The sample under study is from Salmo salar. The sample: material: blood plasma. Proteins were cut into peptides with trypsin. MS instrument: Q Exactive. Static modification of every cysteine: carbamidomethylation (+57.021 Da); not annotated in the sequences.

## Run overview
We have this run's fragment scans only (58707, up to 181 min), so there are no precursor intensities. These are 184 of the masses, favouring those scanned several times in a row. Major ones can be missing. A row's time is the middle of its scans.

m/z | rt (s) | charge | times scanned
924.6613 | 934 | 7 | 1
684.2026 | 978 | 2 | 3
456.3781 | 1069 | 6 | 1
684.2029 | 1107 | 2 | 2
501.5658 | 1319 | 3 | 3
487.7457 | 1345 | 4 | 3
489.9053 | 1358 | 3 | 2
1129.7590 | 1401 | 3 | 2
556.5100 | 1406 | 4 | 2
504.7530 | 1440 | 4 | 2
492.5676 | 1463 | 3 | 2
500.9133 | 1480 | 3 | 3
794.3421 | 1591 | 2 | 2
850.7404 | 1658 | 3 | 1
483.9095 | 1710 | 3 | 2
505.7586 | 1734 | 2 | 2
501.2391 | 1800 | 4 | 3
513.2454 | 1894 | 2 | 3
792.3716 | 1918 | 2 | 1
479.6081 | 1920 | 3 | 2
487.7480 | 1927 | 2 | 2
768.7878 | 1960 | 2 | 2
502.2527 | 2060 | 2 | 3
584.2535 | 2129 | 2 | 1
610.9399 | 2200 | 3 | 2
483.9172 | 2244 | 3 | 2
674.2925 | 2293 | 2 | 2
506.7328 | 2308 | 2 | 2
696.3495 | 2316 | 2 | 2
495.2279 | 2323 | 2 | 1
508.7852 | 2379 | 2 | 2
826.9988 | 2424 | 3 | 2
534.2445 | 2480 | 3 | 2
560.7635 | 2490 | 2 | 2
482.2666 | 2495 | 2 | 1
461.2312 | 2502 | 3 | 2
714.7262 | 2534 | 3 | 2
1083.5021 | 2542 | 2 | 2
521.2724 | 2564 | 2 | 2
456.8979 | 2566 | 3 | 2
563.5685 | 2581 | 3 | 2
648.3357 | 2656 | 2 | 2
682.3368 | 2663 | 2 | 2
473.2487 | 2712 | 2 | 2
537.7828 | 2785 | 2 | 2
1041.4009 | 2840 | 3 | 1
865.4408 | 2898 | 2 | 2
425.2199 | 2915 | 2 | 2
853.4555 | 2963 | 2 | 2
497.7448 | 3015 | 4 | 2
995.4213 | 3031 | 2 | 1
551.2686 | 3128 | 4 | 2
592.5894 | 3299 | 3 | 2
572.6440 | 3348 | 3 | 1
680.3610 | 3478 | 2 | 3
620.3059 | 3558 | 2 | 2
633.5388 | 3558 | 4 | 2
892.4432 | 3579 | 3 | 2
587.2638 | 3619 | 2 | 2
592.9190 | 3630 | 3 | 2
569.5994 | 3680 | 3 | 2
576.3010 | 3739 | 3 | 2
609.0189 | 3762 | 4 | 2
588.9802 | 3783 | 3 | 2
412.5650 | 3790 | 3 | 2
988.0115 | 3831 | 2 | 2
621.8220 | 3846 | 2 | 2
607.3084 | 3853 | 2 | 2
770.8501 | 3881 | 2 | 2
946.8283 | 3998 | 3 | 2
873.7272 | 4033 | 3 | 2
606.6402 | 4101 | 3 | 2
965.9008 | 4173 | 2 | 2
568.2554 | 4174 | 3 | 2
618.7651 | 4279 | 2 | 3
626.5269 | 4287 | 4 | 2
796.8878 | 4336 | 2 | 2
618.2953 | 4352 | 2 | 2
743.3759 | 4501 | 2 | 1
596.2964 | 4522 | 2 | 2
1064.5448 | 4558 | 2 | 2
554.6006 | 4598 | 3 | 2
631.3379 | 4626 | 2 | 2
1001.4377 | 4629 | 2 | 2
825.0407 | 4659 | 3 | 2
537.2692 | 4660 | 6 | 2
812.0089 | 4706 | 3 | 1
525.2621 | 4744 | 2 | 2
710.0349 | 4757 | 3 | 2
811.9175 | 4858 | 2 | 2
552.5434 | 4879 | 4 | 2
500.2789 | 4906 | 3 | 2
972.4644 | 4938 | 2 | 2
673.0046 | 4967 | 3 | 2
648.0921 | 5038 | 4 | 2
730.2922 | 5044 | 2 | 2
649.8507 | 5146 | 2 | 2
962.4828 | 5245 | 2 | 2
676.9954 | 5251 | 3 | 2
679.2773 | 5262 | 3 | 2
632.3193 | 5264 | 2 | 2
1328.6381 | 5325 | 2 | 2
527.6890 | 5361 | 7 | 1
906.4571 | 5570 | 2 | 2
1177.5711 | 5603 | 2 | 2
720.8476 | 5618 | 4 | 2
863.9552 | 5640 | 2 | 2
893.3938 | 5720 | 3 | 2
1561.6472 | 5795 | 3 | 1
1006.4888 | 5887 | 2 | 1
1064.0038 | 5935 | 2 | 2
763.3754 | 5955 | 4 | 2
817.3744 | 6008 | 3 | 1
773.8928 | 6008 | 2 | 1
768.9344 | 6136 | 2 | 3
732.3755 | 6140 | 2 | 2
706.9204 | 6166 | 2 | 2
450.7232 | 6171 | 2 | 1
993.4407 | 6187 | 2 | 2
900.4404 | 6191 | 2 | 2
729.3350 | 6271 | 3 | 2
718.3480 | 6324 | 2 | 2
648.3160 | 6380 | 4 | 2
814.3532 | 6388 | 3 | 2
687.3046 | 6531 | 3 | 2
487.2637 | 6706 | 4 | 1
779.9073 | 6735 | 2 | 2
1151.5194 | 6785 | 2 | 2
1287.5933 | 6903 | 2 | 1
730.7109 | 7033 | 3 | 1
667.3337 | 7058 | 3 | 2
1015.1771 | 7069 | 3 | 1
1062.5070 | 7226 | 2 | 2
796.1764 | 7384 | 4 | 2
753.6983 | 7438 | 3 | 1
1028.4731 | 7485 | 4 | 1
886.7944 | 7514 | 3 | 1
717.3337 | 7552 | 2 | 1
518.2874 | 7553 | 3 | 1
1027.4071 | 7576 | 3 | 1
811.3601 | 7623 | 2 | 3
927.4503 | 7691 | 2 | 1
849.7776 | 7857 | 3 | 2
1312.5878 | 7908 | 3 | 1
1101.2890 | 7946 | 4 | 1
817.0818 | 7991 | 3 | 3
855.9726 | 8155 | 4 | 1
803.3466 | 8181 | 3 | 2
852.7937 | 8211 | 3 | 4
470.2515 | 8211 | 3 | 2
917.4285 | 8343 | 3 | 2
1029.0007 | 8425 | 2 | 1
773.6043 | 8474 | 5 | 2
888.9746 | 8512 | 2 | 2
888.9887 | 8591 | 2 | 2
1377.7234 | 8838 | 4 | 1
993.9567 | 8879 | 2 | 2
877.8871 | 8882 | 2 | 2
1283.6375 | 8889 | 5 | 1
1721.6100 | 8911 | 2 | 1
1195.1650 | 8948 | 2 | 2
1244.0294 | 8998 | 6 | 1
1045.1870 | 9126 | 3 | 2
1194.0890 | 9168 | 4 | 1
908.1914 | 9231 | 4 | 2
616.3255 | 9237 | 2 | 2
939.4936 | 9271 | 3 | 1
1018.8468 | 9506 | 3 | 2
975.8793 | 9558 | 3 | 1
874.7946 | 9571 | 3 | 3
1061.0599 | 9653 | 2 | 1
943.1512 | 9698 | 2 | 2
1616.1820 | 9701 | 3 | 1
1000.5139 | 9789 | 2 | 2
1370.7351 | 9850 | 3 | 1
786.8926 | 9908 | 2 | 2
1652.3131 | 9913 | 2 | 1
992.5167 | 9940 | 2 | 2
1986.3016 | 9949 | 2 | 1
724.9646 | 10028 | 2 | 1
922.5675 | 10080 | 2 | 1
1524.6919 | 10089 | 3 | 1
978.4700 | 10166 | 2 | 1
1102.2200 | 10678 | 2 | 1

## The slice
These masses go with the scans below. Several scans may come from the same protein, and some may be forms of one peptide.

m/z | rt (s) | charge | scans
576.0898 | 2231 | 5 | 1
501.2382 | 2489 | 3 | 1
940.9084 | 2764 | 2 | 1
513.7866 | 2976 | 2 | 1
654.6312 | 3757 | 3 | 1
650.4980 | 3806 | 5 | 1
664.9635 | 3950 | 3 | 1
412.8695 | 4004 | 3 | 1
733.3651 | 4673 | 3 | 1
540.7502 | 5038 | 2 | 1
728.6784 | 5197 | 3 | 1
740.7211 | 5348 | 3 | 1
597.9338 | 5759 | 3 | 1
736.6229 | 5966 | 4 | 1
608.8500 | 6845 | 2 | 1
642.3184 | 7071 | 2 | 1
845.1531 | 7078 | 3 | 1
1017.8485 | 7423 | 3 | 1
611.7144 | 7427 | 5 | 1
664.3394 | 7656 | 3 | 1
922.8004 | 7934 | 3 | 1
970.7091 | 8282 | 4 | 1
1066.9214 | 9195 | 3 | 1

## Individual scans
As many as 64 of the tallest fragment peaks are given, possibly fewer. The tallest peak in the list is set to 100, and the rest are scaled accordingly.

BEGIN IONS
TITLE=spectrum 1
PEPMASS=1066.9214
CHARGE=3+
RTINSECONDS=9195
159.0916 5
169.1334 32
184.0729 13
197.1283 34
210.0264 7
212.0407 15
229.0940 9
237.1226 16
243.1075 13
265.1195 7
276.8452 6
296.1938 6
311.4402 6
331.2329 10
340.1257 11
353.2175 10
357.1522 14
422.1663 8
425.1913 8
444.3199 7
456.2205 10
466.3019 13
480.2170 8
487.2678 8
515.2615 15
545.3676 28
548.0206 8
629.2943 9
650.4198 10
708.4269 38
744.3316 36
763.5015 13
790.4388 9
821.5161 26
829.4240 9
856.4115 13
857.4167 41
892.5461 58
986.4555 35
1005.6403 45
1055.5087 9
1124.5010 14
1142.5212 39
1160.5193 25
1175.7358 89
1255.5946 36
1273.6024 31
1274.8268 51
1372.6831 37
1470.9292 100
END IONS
Fragment assignments: internal PV-CO at 169.1334 | internal PV at 197.1283 | internal NN at 229.0940 | a2 at 237.1226 | internal NQ at 243.1075 | b2 at 265.1195 | y3 at 331.2329 | internal PVVG at 353.2175 | internal NNQ at 357.1522 | y4 at 444.3199 | internal VNNQ at 456.2205 | internal PVVGL at 466.3019 | internal LHND at 480.2170 | a4 at 487.2678 | b4 at 515.2615 | y5 at 545.3676 | b5 at 629.2943 | y6 at 708.4269 | b6 at 744.3316 | y7 at 821.5161 | a7 at 829.4240 | b15-NH3 2+ at 856.4115 | b7 at 857.4167 | y8 at 892.5461 | b8 at 986.4555 | y9 at 1005.6403 | b10-H2O at 1142.5212 | b10 at 1160.5193 | y11 at 1175.7358 | b11-H2O at 1255.5946 | b11 at 1273.6024 | y12 at 1274.8268 | b12 at 1372.6831 | y14 at 1470.9292
Proposed peptides: {"TYLHNDIESSLVNNQPVVGLLALYTLALK": "99%"}
Protein: Transcobalamin-2 (TCO2, C0H8M3)

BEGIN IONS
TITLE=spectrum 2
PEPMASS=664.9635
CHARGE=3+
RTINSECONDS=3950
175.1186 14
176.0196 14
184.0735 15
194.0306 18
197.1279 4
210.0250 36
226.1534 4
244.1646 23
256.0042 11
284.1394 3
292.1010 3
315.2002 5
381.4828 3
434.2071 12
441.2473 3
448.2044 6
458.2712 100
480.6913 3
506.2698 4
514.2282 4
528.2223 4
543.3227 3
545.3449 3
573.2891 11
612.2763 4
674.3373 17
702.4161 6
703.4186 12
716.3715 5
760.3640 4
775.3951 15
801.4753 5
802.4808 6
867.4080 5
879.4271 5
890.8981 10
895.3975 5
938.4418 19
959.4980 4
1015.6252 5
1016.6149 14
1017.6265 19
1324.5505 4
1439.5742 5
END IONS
Fragment assignments: y1 at 175.1186 | internal PW at 284.1394 | y4-NH3 at 441.2473 | b8 2+ at 448.2044 | y4 at 458.2712 | b9 2+ at 528.2223 | y5 at 573.2891 | b6 at 612.2763 | y6 at 674.3373 | y7 at 775.3951 | a8 at 867.4080 | y15 2+ at 890.8981 | b8 at 895.3975 | y8 at 938.4418
Proposed peptides: {"PDGDRAPWCYTTDPSVR": "99%"}
Protein: Plasminogen (LOC106571394, A0A1S3MAB2)

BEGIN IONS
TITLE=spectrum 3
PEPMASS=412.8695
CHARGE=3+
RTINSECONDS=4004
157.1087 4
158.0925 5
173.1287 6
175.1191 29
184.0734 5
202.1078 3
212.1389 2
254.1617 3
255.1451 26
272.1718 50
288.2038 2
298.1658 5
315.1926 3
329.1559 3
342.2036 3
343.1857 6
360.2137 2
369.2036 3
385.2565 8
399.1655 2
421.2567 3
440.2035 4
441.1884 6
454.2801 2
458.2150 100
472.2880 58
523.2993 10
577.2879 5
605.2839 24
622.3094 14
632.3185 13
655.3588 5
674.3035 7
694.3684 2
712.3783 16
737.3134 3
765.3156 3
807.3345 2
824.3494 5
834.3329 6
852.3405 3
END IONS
Fragment assignments: y1-H2O at 157.1087 | y1-NH3 at 158.0925 | y1 at 175.1191 | y2-H2O at 254.1617 | y2-NH3 at 255.1451 | y2 at 272.1718 | a2 at 315.1926 | b2 at 343.1857 | y3 at 385.2565 | b3-H2O at 440.2035 | b3-NH3 at 441.1884 | y4-H2O at 454.2801 | b3 at 458.2150 | y4 at 472.2880 | a4 at 577.2879 | b4 at 605.2839 | y5 at 632.3185 | b5 at 765.3156 | a6 at 824.3494 | b6-H2O at 834.3329 | b6 at 852.3405
Proposed peptides: {"RWDFCSIPR": "99%"}
Protein: Plasminogen (LOC106571394, A0A1S3MAB2)

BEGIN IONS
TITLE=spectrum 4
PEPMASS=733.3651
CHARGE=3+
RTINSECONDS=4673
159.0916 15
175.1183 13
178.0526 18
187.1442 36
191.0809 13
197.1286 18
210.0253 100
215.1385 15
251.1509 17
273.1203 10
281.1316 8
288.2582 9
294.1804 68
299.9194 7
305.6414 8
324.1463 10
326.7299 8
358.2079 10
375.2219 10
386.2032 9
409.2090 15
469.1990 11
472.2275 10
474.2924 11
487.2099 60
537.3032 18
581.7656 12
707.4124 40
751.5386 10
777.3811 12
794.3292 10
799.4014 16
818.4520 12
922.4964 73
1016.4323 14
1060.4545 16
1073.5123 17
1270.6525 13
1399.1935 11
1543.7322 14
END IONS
Fragment assignments: imm(W) at 159.0916 | internal TL-CO at 187.1442 | internal TL-H2O at 197.1286 | internal TL at 215.1385 | internal HL at 251.1509 | internal GNT at 273.1203 | y2 at 294.1804 | internal WH at 324.1463 | internal GNTL at 386.2032 | y3 at 409.2090 | b3-H2O at 469.1990 | b3 at 487.2099 | y4 at 537.3032 | y6 at 707.4124 | y7-NH3 at 818.4520 | y8 at 922.4964 | b9 at 1060.4545
Proposed peptides: {"YWHLSSDGNTLSQGIKDFK as its M+2 isotope": "90%"}
Protein: Transcobalamin-2 (TCO2, C0H8M3)

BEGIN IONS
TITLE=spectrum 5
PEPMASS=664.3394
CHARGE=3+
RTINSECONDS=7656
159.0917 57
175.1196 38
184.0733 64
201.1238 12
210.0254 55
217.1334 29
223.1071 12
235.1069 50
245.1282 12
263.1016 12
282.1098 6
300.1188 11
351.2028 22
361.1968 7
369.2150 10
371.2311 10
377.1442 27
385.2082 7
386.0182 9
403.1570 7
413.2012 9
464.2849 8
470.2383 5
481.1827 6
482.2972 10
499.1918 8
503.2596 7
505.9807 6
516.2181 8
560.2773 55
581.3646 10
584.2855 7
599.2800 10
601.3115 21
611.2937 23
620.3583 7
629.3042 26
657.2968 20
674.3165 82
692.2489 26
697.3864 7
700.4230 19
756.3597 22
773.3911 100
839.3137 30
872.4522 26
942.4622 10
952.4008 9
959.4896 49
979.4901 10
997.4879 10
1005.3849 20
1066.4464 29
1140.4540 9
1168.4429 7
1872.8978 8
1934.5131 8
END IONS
Fragment assignments: imm(W) at 159.0917 | y1 at 175.1196 | internal SL at 201.1238 | internal PF-CO at 217.1334 | internal PF at 245.1282 | b3-H2O at 300.1188 | b4-H2O at 413.2012 | y4 at 503.2596 | y5 at 560.2773 | b5-H2O at 599.2800 | y11-H2O 2+ at 601.3115 | y6-NH3 at 657.2968 | b6 at 674.3165 | y7-NH3 at 756.3597 | y7 at 773.3911 | y8 at 872.4522 | y9-NH3 at 942.4622 | y9 at 959.4896
Proposed peptides: {"ETSLWGPFLSVVNGEQAR as its M+1 isotope": "90%"}
Protein: Transcobalamin-2 (TCO2, C0H8M3)

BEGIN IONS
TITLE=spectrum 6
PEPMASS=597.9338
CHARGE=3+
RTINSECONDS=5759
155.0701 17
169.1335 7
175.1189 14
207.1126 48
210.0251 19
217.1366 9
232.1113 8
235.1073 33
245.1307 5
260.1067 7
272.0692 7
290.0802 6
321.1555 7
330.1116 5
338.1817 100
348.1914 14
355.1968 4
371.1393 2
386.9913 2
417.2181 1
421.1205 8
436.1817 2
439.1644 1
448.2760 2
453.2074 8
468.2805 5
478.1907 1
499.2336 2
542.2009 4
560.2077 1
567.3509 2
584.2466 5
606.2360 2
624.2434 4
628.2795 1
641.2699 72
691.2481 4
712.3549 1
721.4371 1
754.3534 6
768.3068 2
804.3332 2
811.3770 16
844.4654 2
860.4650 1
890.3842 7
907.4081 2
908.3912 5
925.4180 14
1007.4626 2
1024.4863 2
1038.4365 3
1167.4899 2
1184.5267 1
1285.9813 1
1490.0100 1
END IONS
Fragment assignments: y1 at 175.1189 | a2 at 207.1126 | internal LM-CO at 217.1366 | internal CV-CO at 232.1113 | b2 at 235.1073 | internal LM at 245.1307 | internal CV at 260.1067 | internal EC-H2O at 272.0692 | internal EC at 290.0802 | y2-NH3 at 321.1555 | y2 at 338.1817 | b3 at 348.1914 | internal MEC at 421.1205 | y3-NH3 at 436.1817 | y3 at 453.2074 | y4 at 584.2466 | y5-NH3 at 624.2434 | y5 at 641.2699 | y6 at 754.3534 | b6 at 768.3068 | y7 at 811.3770 | y8-H2O at 907.4081 | y8-NH3 at 908.3912 | y8 at 925.4180 | y9-NH3 at 1007.4626 | y9 at 1024.4863 | b9 at 1038.4365 | y10-NH3 at 1167.4899 | y10 at 1184.5267
Proposed peptides: {"AYLMECVNGIGMDYR": "99%"}
Protein: Plasminogen (LOC106571394, A0A1S3MAB2)

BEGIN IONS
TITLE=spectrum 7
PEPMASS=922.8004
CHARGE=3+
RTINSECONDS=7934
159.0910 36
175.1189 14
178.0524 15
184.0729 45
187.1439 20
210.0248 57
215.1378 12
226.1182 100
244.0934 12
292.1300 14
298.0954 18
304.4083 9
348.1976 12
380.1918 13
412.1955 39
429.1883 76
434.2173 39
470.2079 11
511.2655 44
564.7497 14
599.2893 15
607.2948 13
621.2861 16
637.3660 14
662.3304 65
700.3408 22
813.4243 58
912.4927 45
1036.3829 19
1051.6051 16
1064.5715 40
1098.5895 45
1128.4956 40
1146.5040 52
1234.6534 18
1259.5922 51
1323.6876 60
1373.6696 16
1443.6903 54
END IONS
Fragment assignments: imm(W) at 159.0910 | internal TL-CO at 187.1439 | internal TL at 215.1378 | internal PQ at 226.1182 | y2 at 292.1300 | internal HC at 298.0954 | internal PQW at 412.1955 | y3 at 429.1883 | internal PQWV at 511.2655 | b11-H2O 2+ at 564.7497 | y5 at 599.2893 | b6-NH3 at 607.2948 | b12-H2O 2+ at 621.2861 | y6 at 700.3408 | y7 at 813.4243 | y8 at 912.4927 | y9 at 1098.5895 | b11-H2O at 1128.4956 | b11 at 1146.5040 | b12 at 1259.5922 | y11 at 1323.6876 | b14 at 1443.6903
Proposed peptides: {"TNTGIHFCGGTLIAPQWVLTAVHCL": "90%"}
Protein: Plasminogen (LOC106571394, A0A1S3MAB2)

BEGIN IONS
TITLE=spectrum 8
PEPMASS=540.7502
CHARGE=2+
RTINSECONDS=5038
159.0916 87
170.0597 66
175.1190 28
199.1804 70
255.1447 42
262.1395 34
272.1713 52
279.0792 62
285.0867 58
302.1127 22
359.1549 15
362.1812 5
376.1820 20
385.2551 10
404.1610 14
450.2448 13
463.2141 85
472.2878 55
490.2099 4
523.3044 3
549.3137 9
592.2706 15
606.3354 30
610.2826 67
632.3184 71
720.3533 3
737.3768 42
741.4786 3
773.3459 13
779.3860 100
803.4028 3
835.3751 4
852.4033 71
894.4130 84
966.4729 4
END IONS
Relative to scan 3, the neutral mass is about 156.10 Da lighter. The peaks in common include scan 3's y1, y2, y3, y4 and y5. Shifted by that mass: that scan's b3 to 302.1127 (b2 here).
Fragment assignments: imm(W) at 159.0916 | y1 at 175.1190 | y2-NH3 at 255.1447 | y2 at 272.1713 | b2 at 302.1127 | y3 at 385.2551 | y4 at 472.2878 | y5 at 632.3184 | y6 at 779.3860 | y7 at 894.4130
Proposed peptides: {"WDFCSIPR": "99%"}
Protein: Plasminogen (LOC106571394, A0A1S3MAB2)

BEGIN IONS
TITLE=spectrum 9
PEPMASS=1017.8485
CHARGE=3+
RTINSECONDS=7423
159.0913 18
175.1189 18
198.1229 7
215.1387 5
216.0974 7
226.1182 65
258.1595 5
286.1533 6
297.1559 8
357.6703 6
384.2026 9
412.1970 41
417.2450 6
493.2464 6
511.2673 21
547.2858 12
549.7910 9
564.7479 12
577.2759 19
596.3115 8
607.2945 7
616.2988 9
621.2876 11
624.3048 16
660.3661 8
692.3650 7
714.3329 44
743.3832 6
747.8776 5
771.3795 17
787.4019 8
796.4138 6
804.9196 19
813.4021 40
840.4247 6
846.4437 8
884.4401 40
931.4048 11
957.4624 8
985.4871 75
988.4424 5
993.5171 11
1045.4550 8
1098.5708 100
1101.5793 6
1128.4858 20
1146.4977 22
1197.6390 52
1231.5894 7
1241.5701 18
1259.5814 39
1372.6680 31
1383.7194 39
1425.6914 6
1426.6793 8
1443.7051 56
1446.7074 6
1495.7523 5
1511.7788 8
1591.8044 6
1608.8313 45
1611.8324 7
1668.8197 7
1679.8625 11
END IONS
Relative to scan 7, the neutral mass is about 285.14 Da heavier. Recurring here: that scan's b11, b12 and b14. Moved by the same mass: scan 7's y2 to 577.2759 (y4 here), y3 to 714.3329 (y5 here), y5 to 884.4401 (y7 here), y6 to 985.4871 (y8 here), y7 to 1098.5708 (y9 here).
Fragment assignments: imm(W) at 159.0913 | y1 at 175.1189 | internal PQ-CO at 198.1229 | internal TL at 215.1387 | b2 at 216.0974 | internal PQ at 226.1182 | y2-H2O at 286.1533 | internal APQ at 297.1559 | y5 2+ at 357.6703 | internal PQW at 412.1970 | y3 at 417.2450 | y8 2+ at 493.2464 | internal PQWV at 511.2673 | y9 2+ at 549.7910 | b11-H2O 2+ at 564.7479 | y4 at 577.2759 | a6 at 596.3115 | b12-H2O 2+ at 621.2876 | b6 at 624.3048 | y11 2+ at 692.3650 | y5 at 714.3329 | a7 at 743.3832 | y12-NH3 2+ at 747.8776 | b7 at 771.3795 | y13 2+ at 804.9196 | y6 at 813.4021 | y7 at 884.4401 | b8 at 931.4048 | y8 at 985.4871 | b10 at 1045.4550 | y9 at 1098.5708 | b11-H2O at 1128.4858 | b11 at 1146.4977 | y10 at 1197.6390 | a12 at 1231.5894 | b12-H2O at 1241.5701 | b12 at 1259.5814 | b13 at 1372.6680 | y11 at 1383.7194 | b14-H2O at 1425.6914 | b14-NH3 at 1426.6793 | b14 at 1443.7051 | y12 at 1511.7788 | y13-NH3 at 1591.8044 | y13 at 1608.8313 | b16 at 1668.8197 | y14 at 1679.8625
Proposed peptides: {"TNTGIHFCGGTLIAPQWVLTAVHCLER": "99%"}
Protein: Plasminogen (LOC106571394, A0A1S3MAB2)

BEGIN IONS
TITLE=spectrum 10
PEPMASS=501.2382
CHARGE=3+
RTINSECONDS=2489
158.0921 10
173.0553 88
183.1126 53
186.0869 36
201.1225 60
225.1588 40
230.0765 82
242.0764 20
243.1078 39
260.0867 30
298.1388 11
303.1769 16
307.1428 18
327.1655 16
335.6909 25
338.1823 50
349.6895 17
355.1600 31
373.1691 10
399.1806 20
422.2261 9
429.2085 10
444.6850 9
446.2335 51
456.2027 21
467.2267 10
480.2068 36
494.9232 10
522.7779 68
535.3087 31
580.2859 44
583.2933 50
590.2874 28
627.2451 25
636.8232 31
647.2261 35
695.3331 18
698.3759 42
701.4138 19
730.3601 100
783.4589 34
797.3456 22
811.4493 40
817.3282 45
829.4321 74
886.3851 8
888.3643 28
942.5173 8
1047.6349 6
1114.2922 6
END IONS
Fragment assignments: b2 at 173.0553 | internal GGA at 186.0869 | b3 at 230.0765 | internal GDS-H2O at 242.0764 | internal GGAG at 243.1078 | internal GDS at 260.0867 | internal GDSL at 373.1691 | y4-NH3 at 429.2085 | y4 at 446.2335 | y5 at 583.2933 | y12 2+ at 636.8232 | y6 at 730.3601 | y7 at 829.4321 | y8 at 942.5173
Proposed peptides: {"DGGAGDSLVFHNGQK": "99%"}
Protein: Microfibril-associated glycoprotein 4-like isoform X1 (LOC106591053, A0A1S3QCJ5)

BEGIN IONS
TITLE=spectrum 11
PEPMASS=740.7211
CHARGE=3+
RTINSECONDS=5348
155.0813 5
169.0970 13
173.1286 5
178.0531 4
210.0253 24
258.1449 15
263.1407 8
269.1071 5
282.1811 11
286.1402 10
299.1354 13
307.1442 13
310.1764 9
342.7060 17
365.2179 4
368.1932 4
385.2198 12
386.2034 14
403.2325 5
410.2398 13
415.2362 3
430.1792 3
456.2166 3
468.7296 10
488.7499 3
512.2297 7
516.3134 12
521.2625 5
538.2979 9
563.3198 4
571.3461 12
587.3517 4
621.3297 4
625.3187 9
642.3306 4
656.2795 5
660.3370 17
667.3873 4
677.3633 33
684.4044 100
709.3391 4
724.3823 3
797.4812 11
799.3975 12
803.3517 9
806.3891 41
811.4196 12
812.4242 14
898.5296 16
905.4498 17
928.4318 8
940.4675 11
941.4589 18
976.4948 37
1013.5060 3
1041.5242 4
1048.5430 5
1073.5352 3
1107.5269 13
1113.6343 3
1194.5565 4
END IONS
Fragment assignments: b2-NH3 at 169.0970 | y2-NH3 at 258.1449 | internal LPA at 282.1811 | y6 2+ at 342.7060 | y3-H2O at 385.2198 | y3-NH3 at 386.2034 | y3 at 403.2325 | internal PALQ at 410.2398 | b9 2+ at 488.7499 | y4 at 516.3134 | internal PALQQ at 538.2979 | b5 at 563.3198 | y5 at 587.3517 | b6-NH3 at 660.3370 | y6-NH3 at 667.3873 | b6 at 677.3633 | y6 at 684.4044 | y7 at 797.4812 | y8 at 898.5296 | b8 at 905.4498 | b9 at 976.4948 | b10 at 1107.5269 | y10 at 1113.6343 | b11 at 1194.5565
Proposed peptides: {"KGTYLNPMAMSQTLPALQQK": "99%"}
Protein: Transcobalamin-2 (TCO2, C0H8M3)

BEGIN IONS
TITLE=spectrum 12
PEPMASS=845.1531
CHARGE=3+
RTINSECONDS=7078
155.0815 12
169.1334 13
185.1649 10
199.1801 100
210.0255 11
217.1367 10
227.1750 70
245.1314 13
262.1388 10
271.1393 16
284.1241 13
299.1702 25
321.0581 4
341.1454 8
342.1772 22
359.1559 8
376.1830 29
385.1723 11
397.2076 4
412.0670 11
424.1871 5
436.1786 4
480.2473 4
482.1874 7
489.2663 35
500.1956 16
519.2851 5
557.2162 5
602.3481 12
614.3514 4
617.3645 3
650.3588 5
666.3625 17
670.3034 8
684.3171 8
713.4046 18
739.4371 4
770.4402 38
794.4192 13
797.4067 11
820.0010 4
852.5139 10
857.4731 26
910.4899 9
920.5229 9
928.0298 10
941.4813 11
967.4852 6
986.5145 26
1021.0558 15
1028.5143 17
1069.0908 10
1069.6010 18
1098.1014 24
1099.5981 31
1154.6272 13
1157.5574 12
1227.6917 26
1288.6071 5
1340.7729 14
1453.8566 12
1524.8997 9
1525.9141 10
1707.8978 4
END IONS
Fragment assignments: internal GP at 155.0815 | a2 at 199.1801 | b2 at 227.1750 | y2 at 262.1388 | internal PGE at 284.1241 | internal GPGE at 341.1454 | y3-NH3 at 359.1559 | y3 at 376.1830 | internal PGET at 385.1723 | y4 at 489.2663 | internal PGETD at 500.1956 | y5 at 602.3481 | y11 2+ at 614.3514 | y7 at 770.4402 | y8 at 857.4731 | y9 at 986.5145 | y20 2+ at 1069.0908 | y20 2+ 13C at 1069.6010 | y10 at 1099.5981 | y11 at 1227.6917 | y12 at 1340.7729 | y13 at 1453.8566 | y14 at 1524.8997 | y14 13C at 1525.9141
Proposed peptides: {"LILGPGETDIALLKLESPAIINDK": "99%"}
Protein: Plasminogen (LOC106571394, A0A1S3MAB2)
Probable co-eluting peptide: IAALKPYYLLTEESFQFSVSAR (3+, m/z 845.11): y5 at 519.2851 | y7 at 794.4192 | b8 at 920.5229 | y8 at 941.4813 | y9 at 1028.5143 | y10 at 1157.5574

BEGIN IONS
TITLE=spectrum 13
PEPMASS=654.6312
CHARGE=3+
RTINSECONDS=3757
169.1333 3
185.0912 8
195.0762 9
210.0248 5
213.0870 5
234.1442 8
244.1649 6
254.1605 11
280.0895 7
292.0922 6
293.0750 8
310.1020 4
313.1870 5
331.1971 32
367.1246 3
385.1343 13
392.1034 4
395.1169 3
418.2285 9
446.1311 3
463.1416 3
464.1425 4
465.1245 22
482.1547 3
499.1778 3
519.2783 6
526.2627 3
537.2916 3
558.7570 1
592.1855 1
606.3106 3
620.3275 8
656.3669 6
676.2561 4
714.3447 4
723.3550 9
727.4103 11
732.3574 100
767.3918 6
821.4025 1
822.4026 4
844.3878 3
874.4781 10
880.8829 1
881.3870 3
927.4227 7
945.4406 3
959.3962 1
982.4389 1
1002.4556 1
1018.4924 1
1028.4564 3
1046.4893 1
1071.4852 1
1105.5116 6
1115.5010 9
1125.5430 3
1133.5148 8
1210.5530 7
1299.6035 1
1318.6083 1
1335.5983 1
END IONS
Fragment assignments: internal SP at 185.0912 | b2-NH3 at 195.0762 | internal PD at 213.0870 | y2 at 234.1442 | internal PR at 254.1605 | b3-NH3 at 310.1020 | y3-H2O at 313.1870 | y3 at 331.1971 | b4-NH3 at 367.1246 | internal PDGD at 385.1343 | y4 at 418.2285 | b5-NH3 at 482.1547 | b5 at 499.1778 | y5 at 519.2783 | internal PRPW at 537.2916 | y6 at 620.3275 | y12-H2O 2+ at 723.3550 | y12 2+ at 732.3574 | y7 at 767.3918 | internal PRPWCF at 844.3878 | y8 at 927.4227 | y10 at 1210.5530
Proposed peptides: {"NPDGDPRPWCFTTSPSK": "99%"}
Protein: Plasminogen (LOC106571394, A0A1S3MAB2)

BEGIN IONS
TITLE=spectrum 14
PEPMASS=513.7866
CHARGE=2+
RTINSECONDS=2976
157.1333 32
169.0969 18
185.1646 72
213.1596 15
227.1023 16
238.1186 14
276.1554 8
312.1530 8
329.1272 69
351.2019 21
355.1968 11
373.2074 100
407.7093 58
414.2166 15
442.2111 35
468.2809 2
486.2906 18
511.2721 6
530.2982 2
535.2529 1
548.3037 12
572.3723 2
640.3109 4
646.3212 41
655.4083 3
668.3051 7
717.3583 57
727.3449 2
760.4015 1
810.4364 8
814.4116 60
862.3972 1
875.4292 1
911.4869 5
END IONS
Fragment assignments: internal PA at 169.0969 | a2 at 185.1646 | b2 at 213.1596 | internal PE at 227.1023 | y2 at 276.1554 | internal PAC at 329.1272 | y3-H2O at 355.1968 | y3 at 373.2074 | y7 2+ at 407.7093 | internal LPAC at 442.2111 | y4-H2O at 468.2809 | y4 at 486.2906 | y5 at 646.3212 | internal PACLPE at 668.3051 | y6 at 717.3583 | y7 at 814.4116
Proposed peptides: {"VLPACLPEK": "99%"}
Protein: Plasminogen (LOC106571394, A0A1S3MAB2)

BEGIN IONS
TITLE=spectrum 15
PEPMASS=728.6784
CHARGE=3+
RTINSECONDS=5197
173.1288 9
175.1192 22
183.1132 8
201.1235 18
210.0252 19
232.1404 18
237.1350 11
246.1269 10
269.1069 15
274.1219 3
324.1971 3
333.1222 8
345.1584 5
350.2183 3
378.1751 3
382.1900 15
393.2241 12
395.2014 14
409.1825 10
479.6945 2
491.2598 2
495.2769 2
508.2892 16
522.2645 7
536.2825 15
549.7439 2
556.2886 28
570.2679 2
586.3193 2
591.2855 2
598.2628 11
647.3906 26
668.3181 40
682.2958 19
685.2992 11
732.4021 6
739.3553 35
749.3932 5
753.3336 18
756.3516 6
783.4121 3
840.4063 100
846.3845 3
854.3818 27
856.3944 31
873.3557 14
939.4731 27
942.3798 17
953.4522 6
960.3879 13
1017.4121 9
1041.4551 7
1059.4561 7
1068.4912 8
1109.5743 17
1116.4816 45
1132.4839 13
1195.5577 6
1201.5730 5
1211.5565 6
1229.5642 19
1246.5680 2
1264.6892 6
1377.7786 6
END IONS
Fragment assignments: a2 at 173.1288 | y1 at 175.1192 | b2-H2O at 183.1132 | b2 at 201.1235 | y2 at 232.1404 | internal CL-CO at 246.1269 | internal CL at 274.1219 | internal TAC at 333.1222 | internal ACL at 345.1584 | y3-NH3 at 378.1751 | y3 at 395.2014 | b9-H2O 2+ at 479.6945 | y4-NH3 at 491.2598 | y4 at 508.2892 | a5 at 570.2679 | b5 at 598.2628 | y5 at 668.3181 | b6 at 685.2992 | y6 at 739.3553 | y7 at 840.4063 | y8 at 939.4731 | y10 at 1109.5743 | b11 at 1132.4839
Proposed peptides: {"VTMEHSGM(+15.99)SVGLVTACLYGR": "99%"}
Protein: Biotinidase-like (LOC123730898, A0ABM3E298)

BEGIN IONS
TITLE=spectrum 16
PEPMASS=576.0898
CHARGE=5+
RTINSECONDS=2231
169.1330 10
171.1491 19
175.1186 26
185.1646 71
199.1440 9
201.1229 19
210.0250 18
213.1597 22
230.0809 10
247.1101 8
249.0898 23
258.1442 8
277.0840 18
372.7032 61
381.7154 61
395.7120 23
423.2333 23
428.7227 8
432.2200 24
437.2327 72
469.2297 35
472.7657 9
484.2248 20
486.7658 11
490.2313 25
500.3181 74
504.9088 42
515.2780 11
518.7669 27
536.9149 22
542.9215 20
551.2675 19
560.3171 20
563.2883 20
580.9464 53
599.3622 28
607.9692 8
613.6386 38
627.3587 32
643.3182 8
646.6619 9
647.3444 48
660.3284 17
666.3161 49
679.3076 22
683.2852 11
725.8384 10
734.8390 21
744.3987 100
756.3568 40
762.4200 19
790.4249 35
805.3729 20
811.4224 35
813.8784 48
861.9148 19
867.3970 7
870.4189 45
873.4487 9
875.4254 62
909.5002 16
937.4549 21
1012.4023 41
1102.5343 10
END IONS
Fragment assignments: internal VV-CO at 171.1491 | y1 at 175.1186 | internal VL-CO at 185.1646 | internal VV at 199.1440 | internal VL at 213.1597 | internal M(+15.99)V at 247.1101 | y6 2+ at 372.7032 | b7 2+ at 395.7120 | y3 at 432.2200 | y7 2+ at 437.2327 | b8 2+ at 469.2297 | y13 3+ at 490.2313 | b14 3+ at 515.2780 | b9 2+ at 518.7669 | y15 3+ at 542.9215 | y10 2+ at 551.2675 | y4 at 560.3171 | a6 at 599.3622 | y17 3+ at 613.6386 | b6 at 627.3587 | y18 3+ at 646.6619 | y5 at 647.3444 | y12 2+ at 666.3161 | y13-H2O 2+ at 725.8384 | y13 2+ at 734.8390 | y6 at 744.3987 | b7 at 790.4249 | y15-NH3 2+ at 805.3729 | y15 2+ at 813.8784 | y16-NH3 2+ at 861.9148 | y16 2+ at 870.4189 | y7 at 873.4487 | b8 at 937.4549
Proposed peptides: {"SKRPSAYM(+15.99)VVLGTHTEGGNEPSKQER as its M+2 isotope": "99%"}
Protein: Plasminogen (LOC106571394, A0A1S3MAB2)

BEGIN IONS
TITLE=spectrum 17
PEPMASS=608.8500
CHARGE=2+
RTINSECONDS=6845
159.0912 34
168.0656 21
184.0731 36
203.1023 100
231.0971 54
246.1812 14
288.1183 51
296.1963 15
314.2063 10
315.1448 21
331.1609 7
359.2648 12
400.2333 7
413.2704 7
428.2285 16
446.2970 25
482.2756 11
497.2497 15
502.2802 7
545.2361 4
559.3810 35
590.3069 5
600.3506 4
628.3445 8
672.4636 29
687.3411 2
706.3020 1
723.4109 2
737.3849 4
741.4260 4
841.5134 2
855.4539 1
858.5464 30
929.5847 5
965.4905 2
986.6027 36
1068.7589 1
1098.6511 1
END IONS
Fragment assignments: imm(W) at 159.0912 | a2 at 203.1023 | b2 at 231.0971 | y2 at 246.1812 | b3 at 288.1183 | internal ILS-H2O at 296.1963 | internal ILS at 314.2063 | internal GAW at 315.1448 | y3 at 359.2648 | internal GAWI at 428.2285 | y4 at 446.2970 | b5 at 545.2361 | y5 at 559.3810 | y6 at 672.4636 | y7-NH3 at 841.5134 | y7 at 858.5464 | y8 at 929.5847 | y9 at 986.6027
Proposed peptides: {"TEGAWILSLVK": "99%"}
Protein: Plasminogen (LOC106571394, A0A1S3MAB2)

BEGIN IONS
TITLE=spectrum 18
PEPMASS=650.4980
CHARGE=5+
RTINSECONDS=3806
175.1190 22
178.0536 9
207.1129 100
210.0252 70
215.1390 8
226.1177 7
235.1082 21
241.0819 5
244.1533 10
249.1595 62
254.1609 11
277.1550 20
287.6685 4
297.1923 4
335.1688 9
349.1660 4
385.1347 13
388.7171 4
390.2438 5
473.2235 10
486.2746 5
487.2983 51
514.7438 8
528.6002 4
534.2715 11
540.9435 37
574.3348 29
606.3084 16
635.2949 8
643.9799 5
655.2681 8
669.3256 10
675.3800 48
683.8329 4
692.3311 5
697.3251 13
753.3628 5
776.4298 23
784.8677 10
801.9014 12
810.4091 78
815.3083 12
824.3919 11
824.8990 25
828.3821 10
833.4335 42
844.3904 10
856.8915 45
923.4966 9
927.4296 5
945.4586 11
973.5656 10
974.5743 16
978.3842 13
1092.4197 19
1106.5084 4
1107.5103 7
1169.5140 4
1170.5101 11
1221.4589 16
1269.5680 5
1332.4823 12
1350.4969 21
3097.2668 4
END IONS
Fragment assignments: y1 at 175.1190 | y4 2+ at 244.1533 | a2 at 249.1595 | b2 at 277.1550 | y5 2+ at 287.6685 | internal PDGD at 385.1347 | y7 2+ at 388.7171 | y3 at 390.2438 | y4 at 487.2983 | y5 at 574.3348 | y6 at 675.3800 | y11 2+ at 683.8329 | internal PRPWC at 697.3251 | y7 at 776.4298 | y13-NH3 2+ at 801.9014 | y13 2+ at 810.4091 | internal PRPWCF at 844.3904 | y8 at 923.4966
Proposed peptides: {"YLEENYCRNPDGDPRPWCFTTSPSKR as its M+3 isotope": "80%", "anything else": "20%"}
Protein: Plasminogen (LOC106571394, A0A1S3MAB2), if the peptide is right

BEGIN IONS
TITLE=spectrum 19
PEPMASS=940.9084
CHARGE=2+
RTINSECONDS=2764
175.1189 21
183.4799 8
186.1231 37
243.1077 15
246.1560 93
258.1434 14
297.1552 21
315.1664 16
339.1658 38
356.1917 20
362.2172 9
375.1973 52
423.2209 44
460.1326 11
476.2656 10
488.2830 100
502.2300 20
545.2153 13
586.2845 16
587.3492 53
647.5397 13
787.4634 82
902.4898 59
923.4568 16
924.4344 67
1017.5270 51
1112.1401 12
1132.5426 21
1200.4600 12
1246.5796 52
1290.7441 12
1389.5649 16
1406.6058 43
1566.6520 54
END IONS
Fragment assignments: y1 at 175.1189 | b2 at 186.1231 | y2 at 246.1560 | internal KE at 258.1434 | b3-H2O at 297.1552 | b3 at 315.1664 | y3 at 375.1973 | internal NDDD at 460.1326 | y4 at 488.2830 | y5 at 587.3492 | y7 at 787.4634 | y8 at 902.4898 | y9 at 1017.5270 | y10 at 1132.5426 | y11 at 1246.5796 | y12 at 1406.6058 | y13 at 1566.6520
Proposed peptides: {"GKECCNDDDSLVLEAR": "99%"}
Protein: Transcobalamin-2 (TCO2, C0H8M3)

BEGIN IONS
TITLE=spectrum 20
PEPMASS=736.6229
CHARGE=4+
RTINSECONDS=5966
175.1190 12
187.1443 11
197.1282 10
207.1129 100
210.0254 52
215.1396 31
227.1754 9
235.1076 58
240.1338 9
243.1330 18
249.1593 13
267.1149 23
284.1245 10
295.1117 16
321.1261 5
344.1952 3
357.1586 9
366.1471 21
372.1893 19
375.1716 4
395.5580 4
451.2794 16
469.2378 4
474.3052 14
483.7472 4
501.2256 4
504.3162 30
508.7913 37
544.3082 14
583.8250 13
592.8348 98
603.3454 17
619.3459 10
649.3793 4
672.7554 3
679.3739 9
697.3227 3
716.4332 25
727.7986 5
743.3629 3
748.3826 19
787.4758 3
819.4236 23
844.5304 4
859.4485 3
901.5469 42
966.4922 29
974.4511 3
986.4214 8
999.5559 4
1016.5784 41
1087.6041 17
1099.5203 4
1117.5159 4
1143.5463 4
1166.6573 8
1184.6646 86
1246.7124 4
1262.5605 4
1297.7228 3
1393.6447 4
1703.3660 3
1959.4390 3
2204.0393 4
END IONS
Fragment assignments: y1 at 175.1190 | internal LT-CO at 187.1443 | internal LT-H2O at 197.1282 | a2 at 207.1129 | internal LT at 215.1396 | b2 at 235.1076 | internal IE at 243.1330 | internal MY-CO at 267.1149 | internal PAN(+0.98) at 284.1245 | internal MY at 295.1117 | internal CLT-H2O at 357.1586 | b3 at 366.1471 | internal KDQ at 372.1893 | internal CLT at 375.1716 | y11 3+ at 395.5580 | y8 2+ at 451.2794 | internal PAN(+0.98)GK at 469.2378 | y4 at 474.3052 | y9 2+ at 508.7913 | y10 2+ at 544.3082 | y11-H2O 2+ at 583.8250 | y11 2+ at 592.8348 | y5 at 603.3454 | y12 2+ at 649.3793 | y6 at 716.4332 | y7 at 844.5304 | y8 at 901.5469 | y9-NH3 at 999.5559 | y9 at 1016.5784 | y10 at 1087.6041 | y11-H2O at 1166.6573 | y11 at 1184.6646
Proposed peptides: {"SFMYIEKDQECLTIPAN(+0.98)GKIESVLR as its M+1 isotope": "90%"}
Protein: Plasminogen (LOC106571394, A0A1S3MAB2)

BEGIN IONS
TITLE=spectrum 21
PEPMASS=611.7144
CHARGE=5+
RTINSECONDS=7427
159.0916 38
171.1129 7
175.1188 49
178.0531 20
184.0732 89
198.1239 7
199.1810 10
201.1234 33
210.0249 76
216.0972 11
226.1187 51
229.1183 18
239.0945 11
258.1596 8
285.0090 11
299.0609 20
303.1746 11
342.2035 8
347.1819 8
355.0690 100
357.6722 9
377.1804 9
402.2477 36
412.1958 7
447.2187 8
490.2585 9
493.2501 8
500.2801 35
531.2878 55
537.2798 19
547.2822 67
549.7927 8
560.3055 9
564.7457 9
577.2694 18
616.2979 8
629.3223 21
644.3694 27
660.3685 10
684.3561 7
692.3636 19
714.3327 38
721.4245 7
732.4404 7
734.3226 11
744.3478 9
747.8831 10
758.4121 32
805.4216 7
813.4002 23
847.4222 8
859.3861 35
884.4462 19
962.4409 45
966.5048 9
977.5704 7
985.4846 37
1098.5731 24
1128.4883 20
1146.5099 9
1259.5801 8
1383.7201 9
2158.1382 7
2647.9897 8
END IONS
Fragment assignments: imm(W) at 159.0916 | y1 at 175.1188 | b2 at 216.0972 | y5 2+ at 357.6722 | b7-H2O 2+ at 377.1804 | internal PQW at 412.1958 | y8 2+ at 493.2501 | y9 2+ at 549.7927 | b11-H2O 2+ at 564.7457 | y4 at 577.2694 | y11 2+ at 692.3636 | y5 at 714.3327 | y12-NH3 2+ at 747.8831 | y6 at 813.4002 | y7 at 884.4462 | y8 at 985.4846 | y9 at 1098.5731 | b11-H2O at 1128.4883 | b11 at 1146.5099 | b12 at 1259.5801 | y11 at 1383.7201
Proposed peptides: {"TNTGIHFCGGTLIAPQWVLTAVHCLER as its M+3 isotope": "85%", "anything else": "15%"}
Protein: Plasminogen (LOC106571394, A0A1S3MAB2)

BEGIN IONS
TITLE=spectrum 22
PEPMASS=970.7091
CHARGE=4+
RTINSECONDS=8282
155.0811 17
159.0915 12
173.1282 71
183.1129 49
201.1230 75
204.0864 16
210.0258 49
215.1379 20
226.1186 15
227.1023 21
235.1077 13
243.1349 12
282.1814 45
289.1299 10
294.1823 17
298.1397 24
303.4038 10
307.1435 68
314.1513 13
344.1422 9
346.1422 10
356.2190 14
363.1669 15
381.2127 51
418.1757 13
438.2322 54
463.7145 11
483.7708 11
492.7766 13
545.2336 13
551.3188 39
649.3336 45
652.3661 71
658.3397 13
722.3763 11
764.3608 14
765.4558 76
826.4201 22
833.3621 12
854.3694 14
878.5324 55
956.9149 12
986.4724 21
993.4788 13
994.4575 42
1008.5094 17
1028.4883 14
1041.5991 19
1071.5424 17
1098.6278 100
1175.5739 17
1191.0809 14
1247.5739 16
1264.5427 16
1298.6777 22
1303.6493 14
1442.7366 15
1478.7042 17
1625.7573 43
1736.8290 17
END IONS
Fragment assignments: y2 at 294.1823 | internal PEA at 298.1397 | b3 at 346.1422 | internal YAQ at 363.1669 | y3 at 381.2127 | y4 at 438.2322 | y5 at 551.3188 | y6 at 652.3661 | y7 at 765.4558 | y8 at 878.5324 | y9 at 1041.5991 | y10 at 1098.6278 | b11 at 1264.5427 | y12 at 1298.6777
Proposed peptides: {"VDMEDFEGNKVYAQYSSFSVGPEAEGYLLTLGSFK as its M+2 isotope": "75%", "VDMEDFEGNKVYAQ(+0.98)YSSFSVGPEAEGYLLTLGSFK as its M+1 isotope": "10%", "anything else": "15%"}
Either deamidation, or the instrument picked a heavier isotope.
Protein: Microfibril-associated glycoprotein 4-like isoform X1 (LOC106591053, A0A1S3QCJ5)

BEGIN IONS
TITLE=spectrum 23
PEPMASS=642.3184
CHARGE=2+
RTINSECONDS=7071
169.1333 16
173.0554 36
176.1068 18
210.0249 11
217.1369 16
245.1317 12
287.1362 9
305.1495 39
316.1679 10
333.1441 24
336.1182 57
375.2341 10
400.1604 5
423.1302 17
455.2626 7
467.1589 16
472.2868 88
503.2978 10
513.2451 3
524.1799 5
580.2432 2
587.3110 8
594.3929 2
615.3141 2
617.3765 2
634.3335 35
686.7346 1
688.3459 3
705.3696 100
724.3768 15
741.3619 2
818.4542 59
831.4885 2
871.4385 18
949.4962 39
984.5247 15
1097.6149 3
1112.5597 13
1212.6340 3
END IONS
Fragment assignments: none
Proposed peptides: unknown

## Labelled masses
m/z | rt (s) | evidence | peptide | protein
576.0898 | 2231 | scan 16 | SKRPSAYM(+15.99)VVLGTHTEGGNEPSKQER as its M+2 isotope | Plasminogen (A0A1S3MAB2)
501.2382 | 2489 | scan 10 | DGGAGDSLVFHNGQK | Microfibril-associated glycoprotein 4-like isoform X1 (A0A1S3QCJ5)
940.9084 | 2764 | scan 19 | GKECCNDDDSLVLEAR | TCO2
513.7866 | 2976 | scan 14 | VLPACLPEK | Plasminogen (A0A1S3MAB2)
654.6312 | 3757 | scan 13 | NPDGDPRPWCFTTSPSK | Plasminogen (A0A1S3MAB2)
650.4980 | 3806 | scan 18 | YLEENYCRNPDGDPRPWCFTTSPSKR as its M+3 isotope (uncertain) | Plasminogen (A0A1S3MAB2), if the peptide is right
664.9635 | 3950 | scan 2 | PDGDRAPWCYTTDPSVR | Plasminogen (A0A1S3MAB2)
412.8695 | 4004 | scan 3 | RWDFCSIPR | Plasminogen (A0A1S3MAB2)
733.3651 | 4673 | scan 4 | YWHLSSDGNTLSQGIKDFK as its M+2 isotope | TCO2
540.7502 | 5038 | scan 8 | WDFCSIPR | Plasminogen (A0A1S3MAB2)
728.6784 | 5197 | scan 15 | VTMEHSGM(+15.99)SVGLVTACLYGR | Biotinidase-like (A0ABM3E298)
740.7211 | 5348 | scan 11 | KGTYLNPMAMSQTLPALQQK | TCO2
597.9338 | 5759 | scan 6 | AYLMECVNGIGMDYR | Plasminogen (A0A1S3MAB2)
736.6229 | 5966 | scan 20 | SFMYIEKDQECLTIPAN(+0.98)GKIESVLR as its M+1 isotope | Plasminogen (A0A1S3MAB2)
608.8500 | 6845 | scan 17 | TEGAWILSLVK | Plasminogen (A0A1S3MAB2)
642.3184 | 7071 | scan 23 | unassigned | -
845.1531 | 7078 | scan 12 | LILGPGETDIALLKLESPAIINDK | Plasminogen (A0A1S3MAB2)
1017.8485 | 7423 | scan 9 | TNTGIHFCGGTLIAPQWVLTAVHCLER | Plasminogen (A0A1S3MAB2)
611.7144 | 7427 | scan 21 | TNTGIHFCGGTLIAPQWVLTAVHCLER as its M+3 isotope | Plasminogen (A0A1S3MAB2)
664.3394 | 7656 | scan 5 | ETSLWGPFLSVVNGEQAR as its M+1 isotope | TCO2
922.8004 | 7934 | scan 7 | TNTGIHFCGGTLIAPQWVLTAVHCL | Plasminogen (A0A1S3MAB2)
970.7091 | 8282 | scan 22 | VDMEDFEGNKVYAQYSSFSVGPEAEGYLLTLGSFK as its M+2 isotope (uncertain) | Microfibril-associated glycoprotein 4-like isoform X1 (A0A1S3QCJ5)
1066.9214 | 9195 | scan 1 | TYLHNDIESSLVNNQPVVGLLALYTLALK | TCO2

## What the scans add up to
- Scans 1, 4, 5, 11 and 19: 5 peptides of Transcobalamin-2 (TCO2, C0H8M3). These scans cover residues 76-104, 273-292, 299-314, 371-388 and 394-412 of its 426 residues.
- Scans 2, 3, 6, 7, 8, 9, 12, 13, 14, 16, 17, 20 and 21: 12 peptides of Plasminogen (LOC106571394, A0A1S3MAB2). These scans cover residues 28-38, 63-87, 98-112, 236-261, 422-438, 595-647 and 652-684 of its 806 residues. Scan 18 may belong here too.
- Scans 10 and 22: 2 peptides of Microfibril-associated glycoprotein 4-like isoform X1 (LOC106591053, A0A1S3QCJ5). These scans cover residues 115-164 of its 236 residues.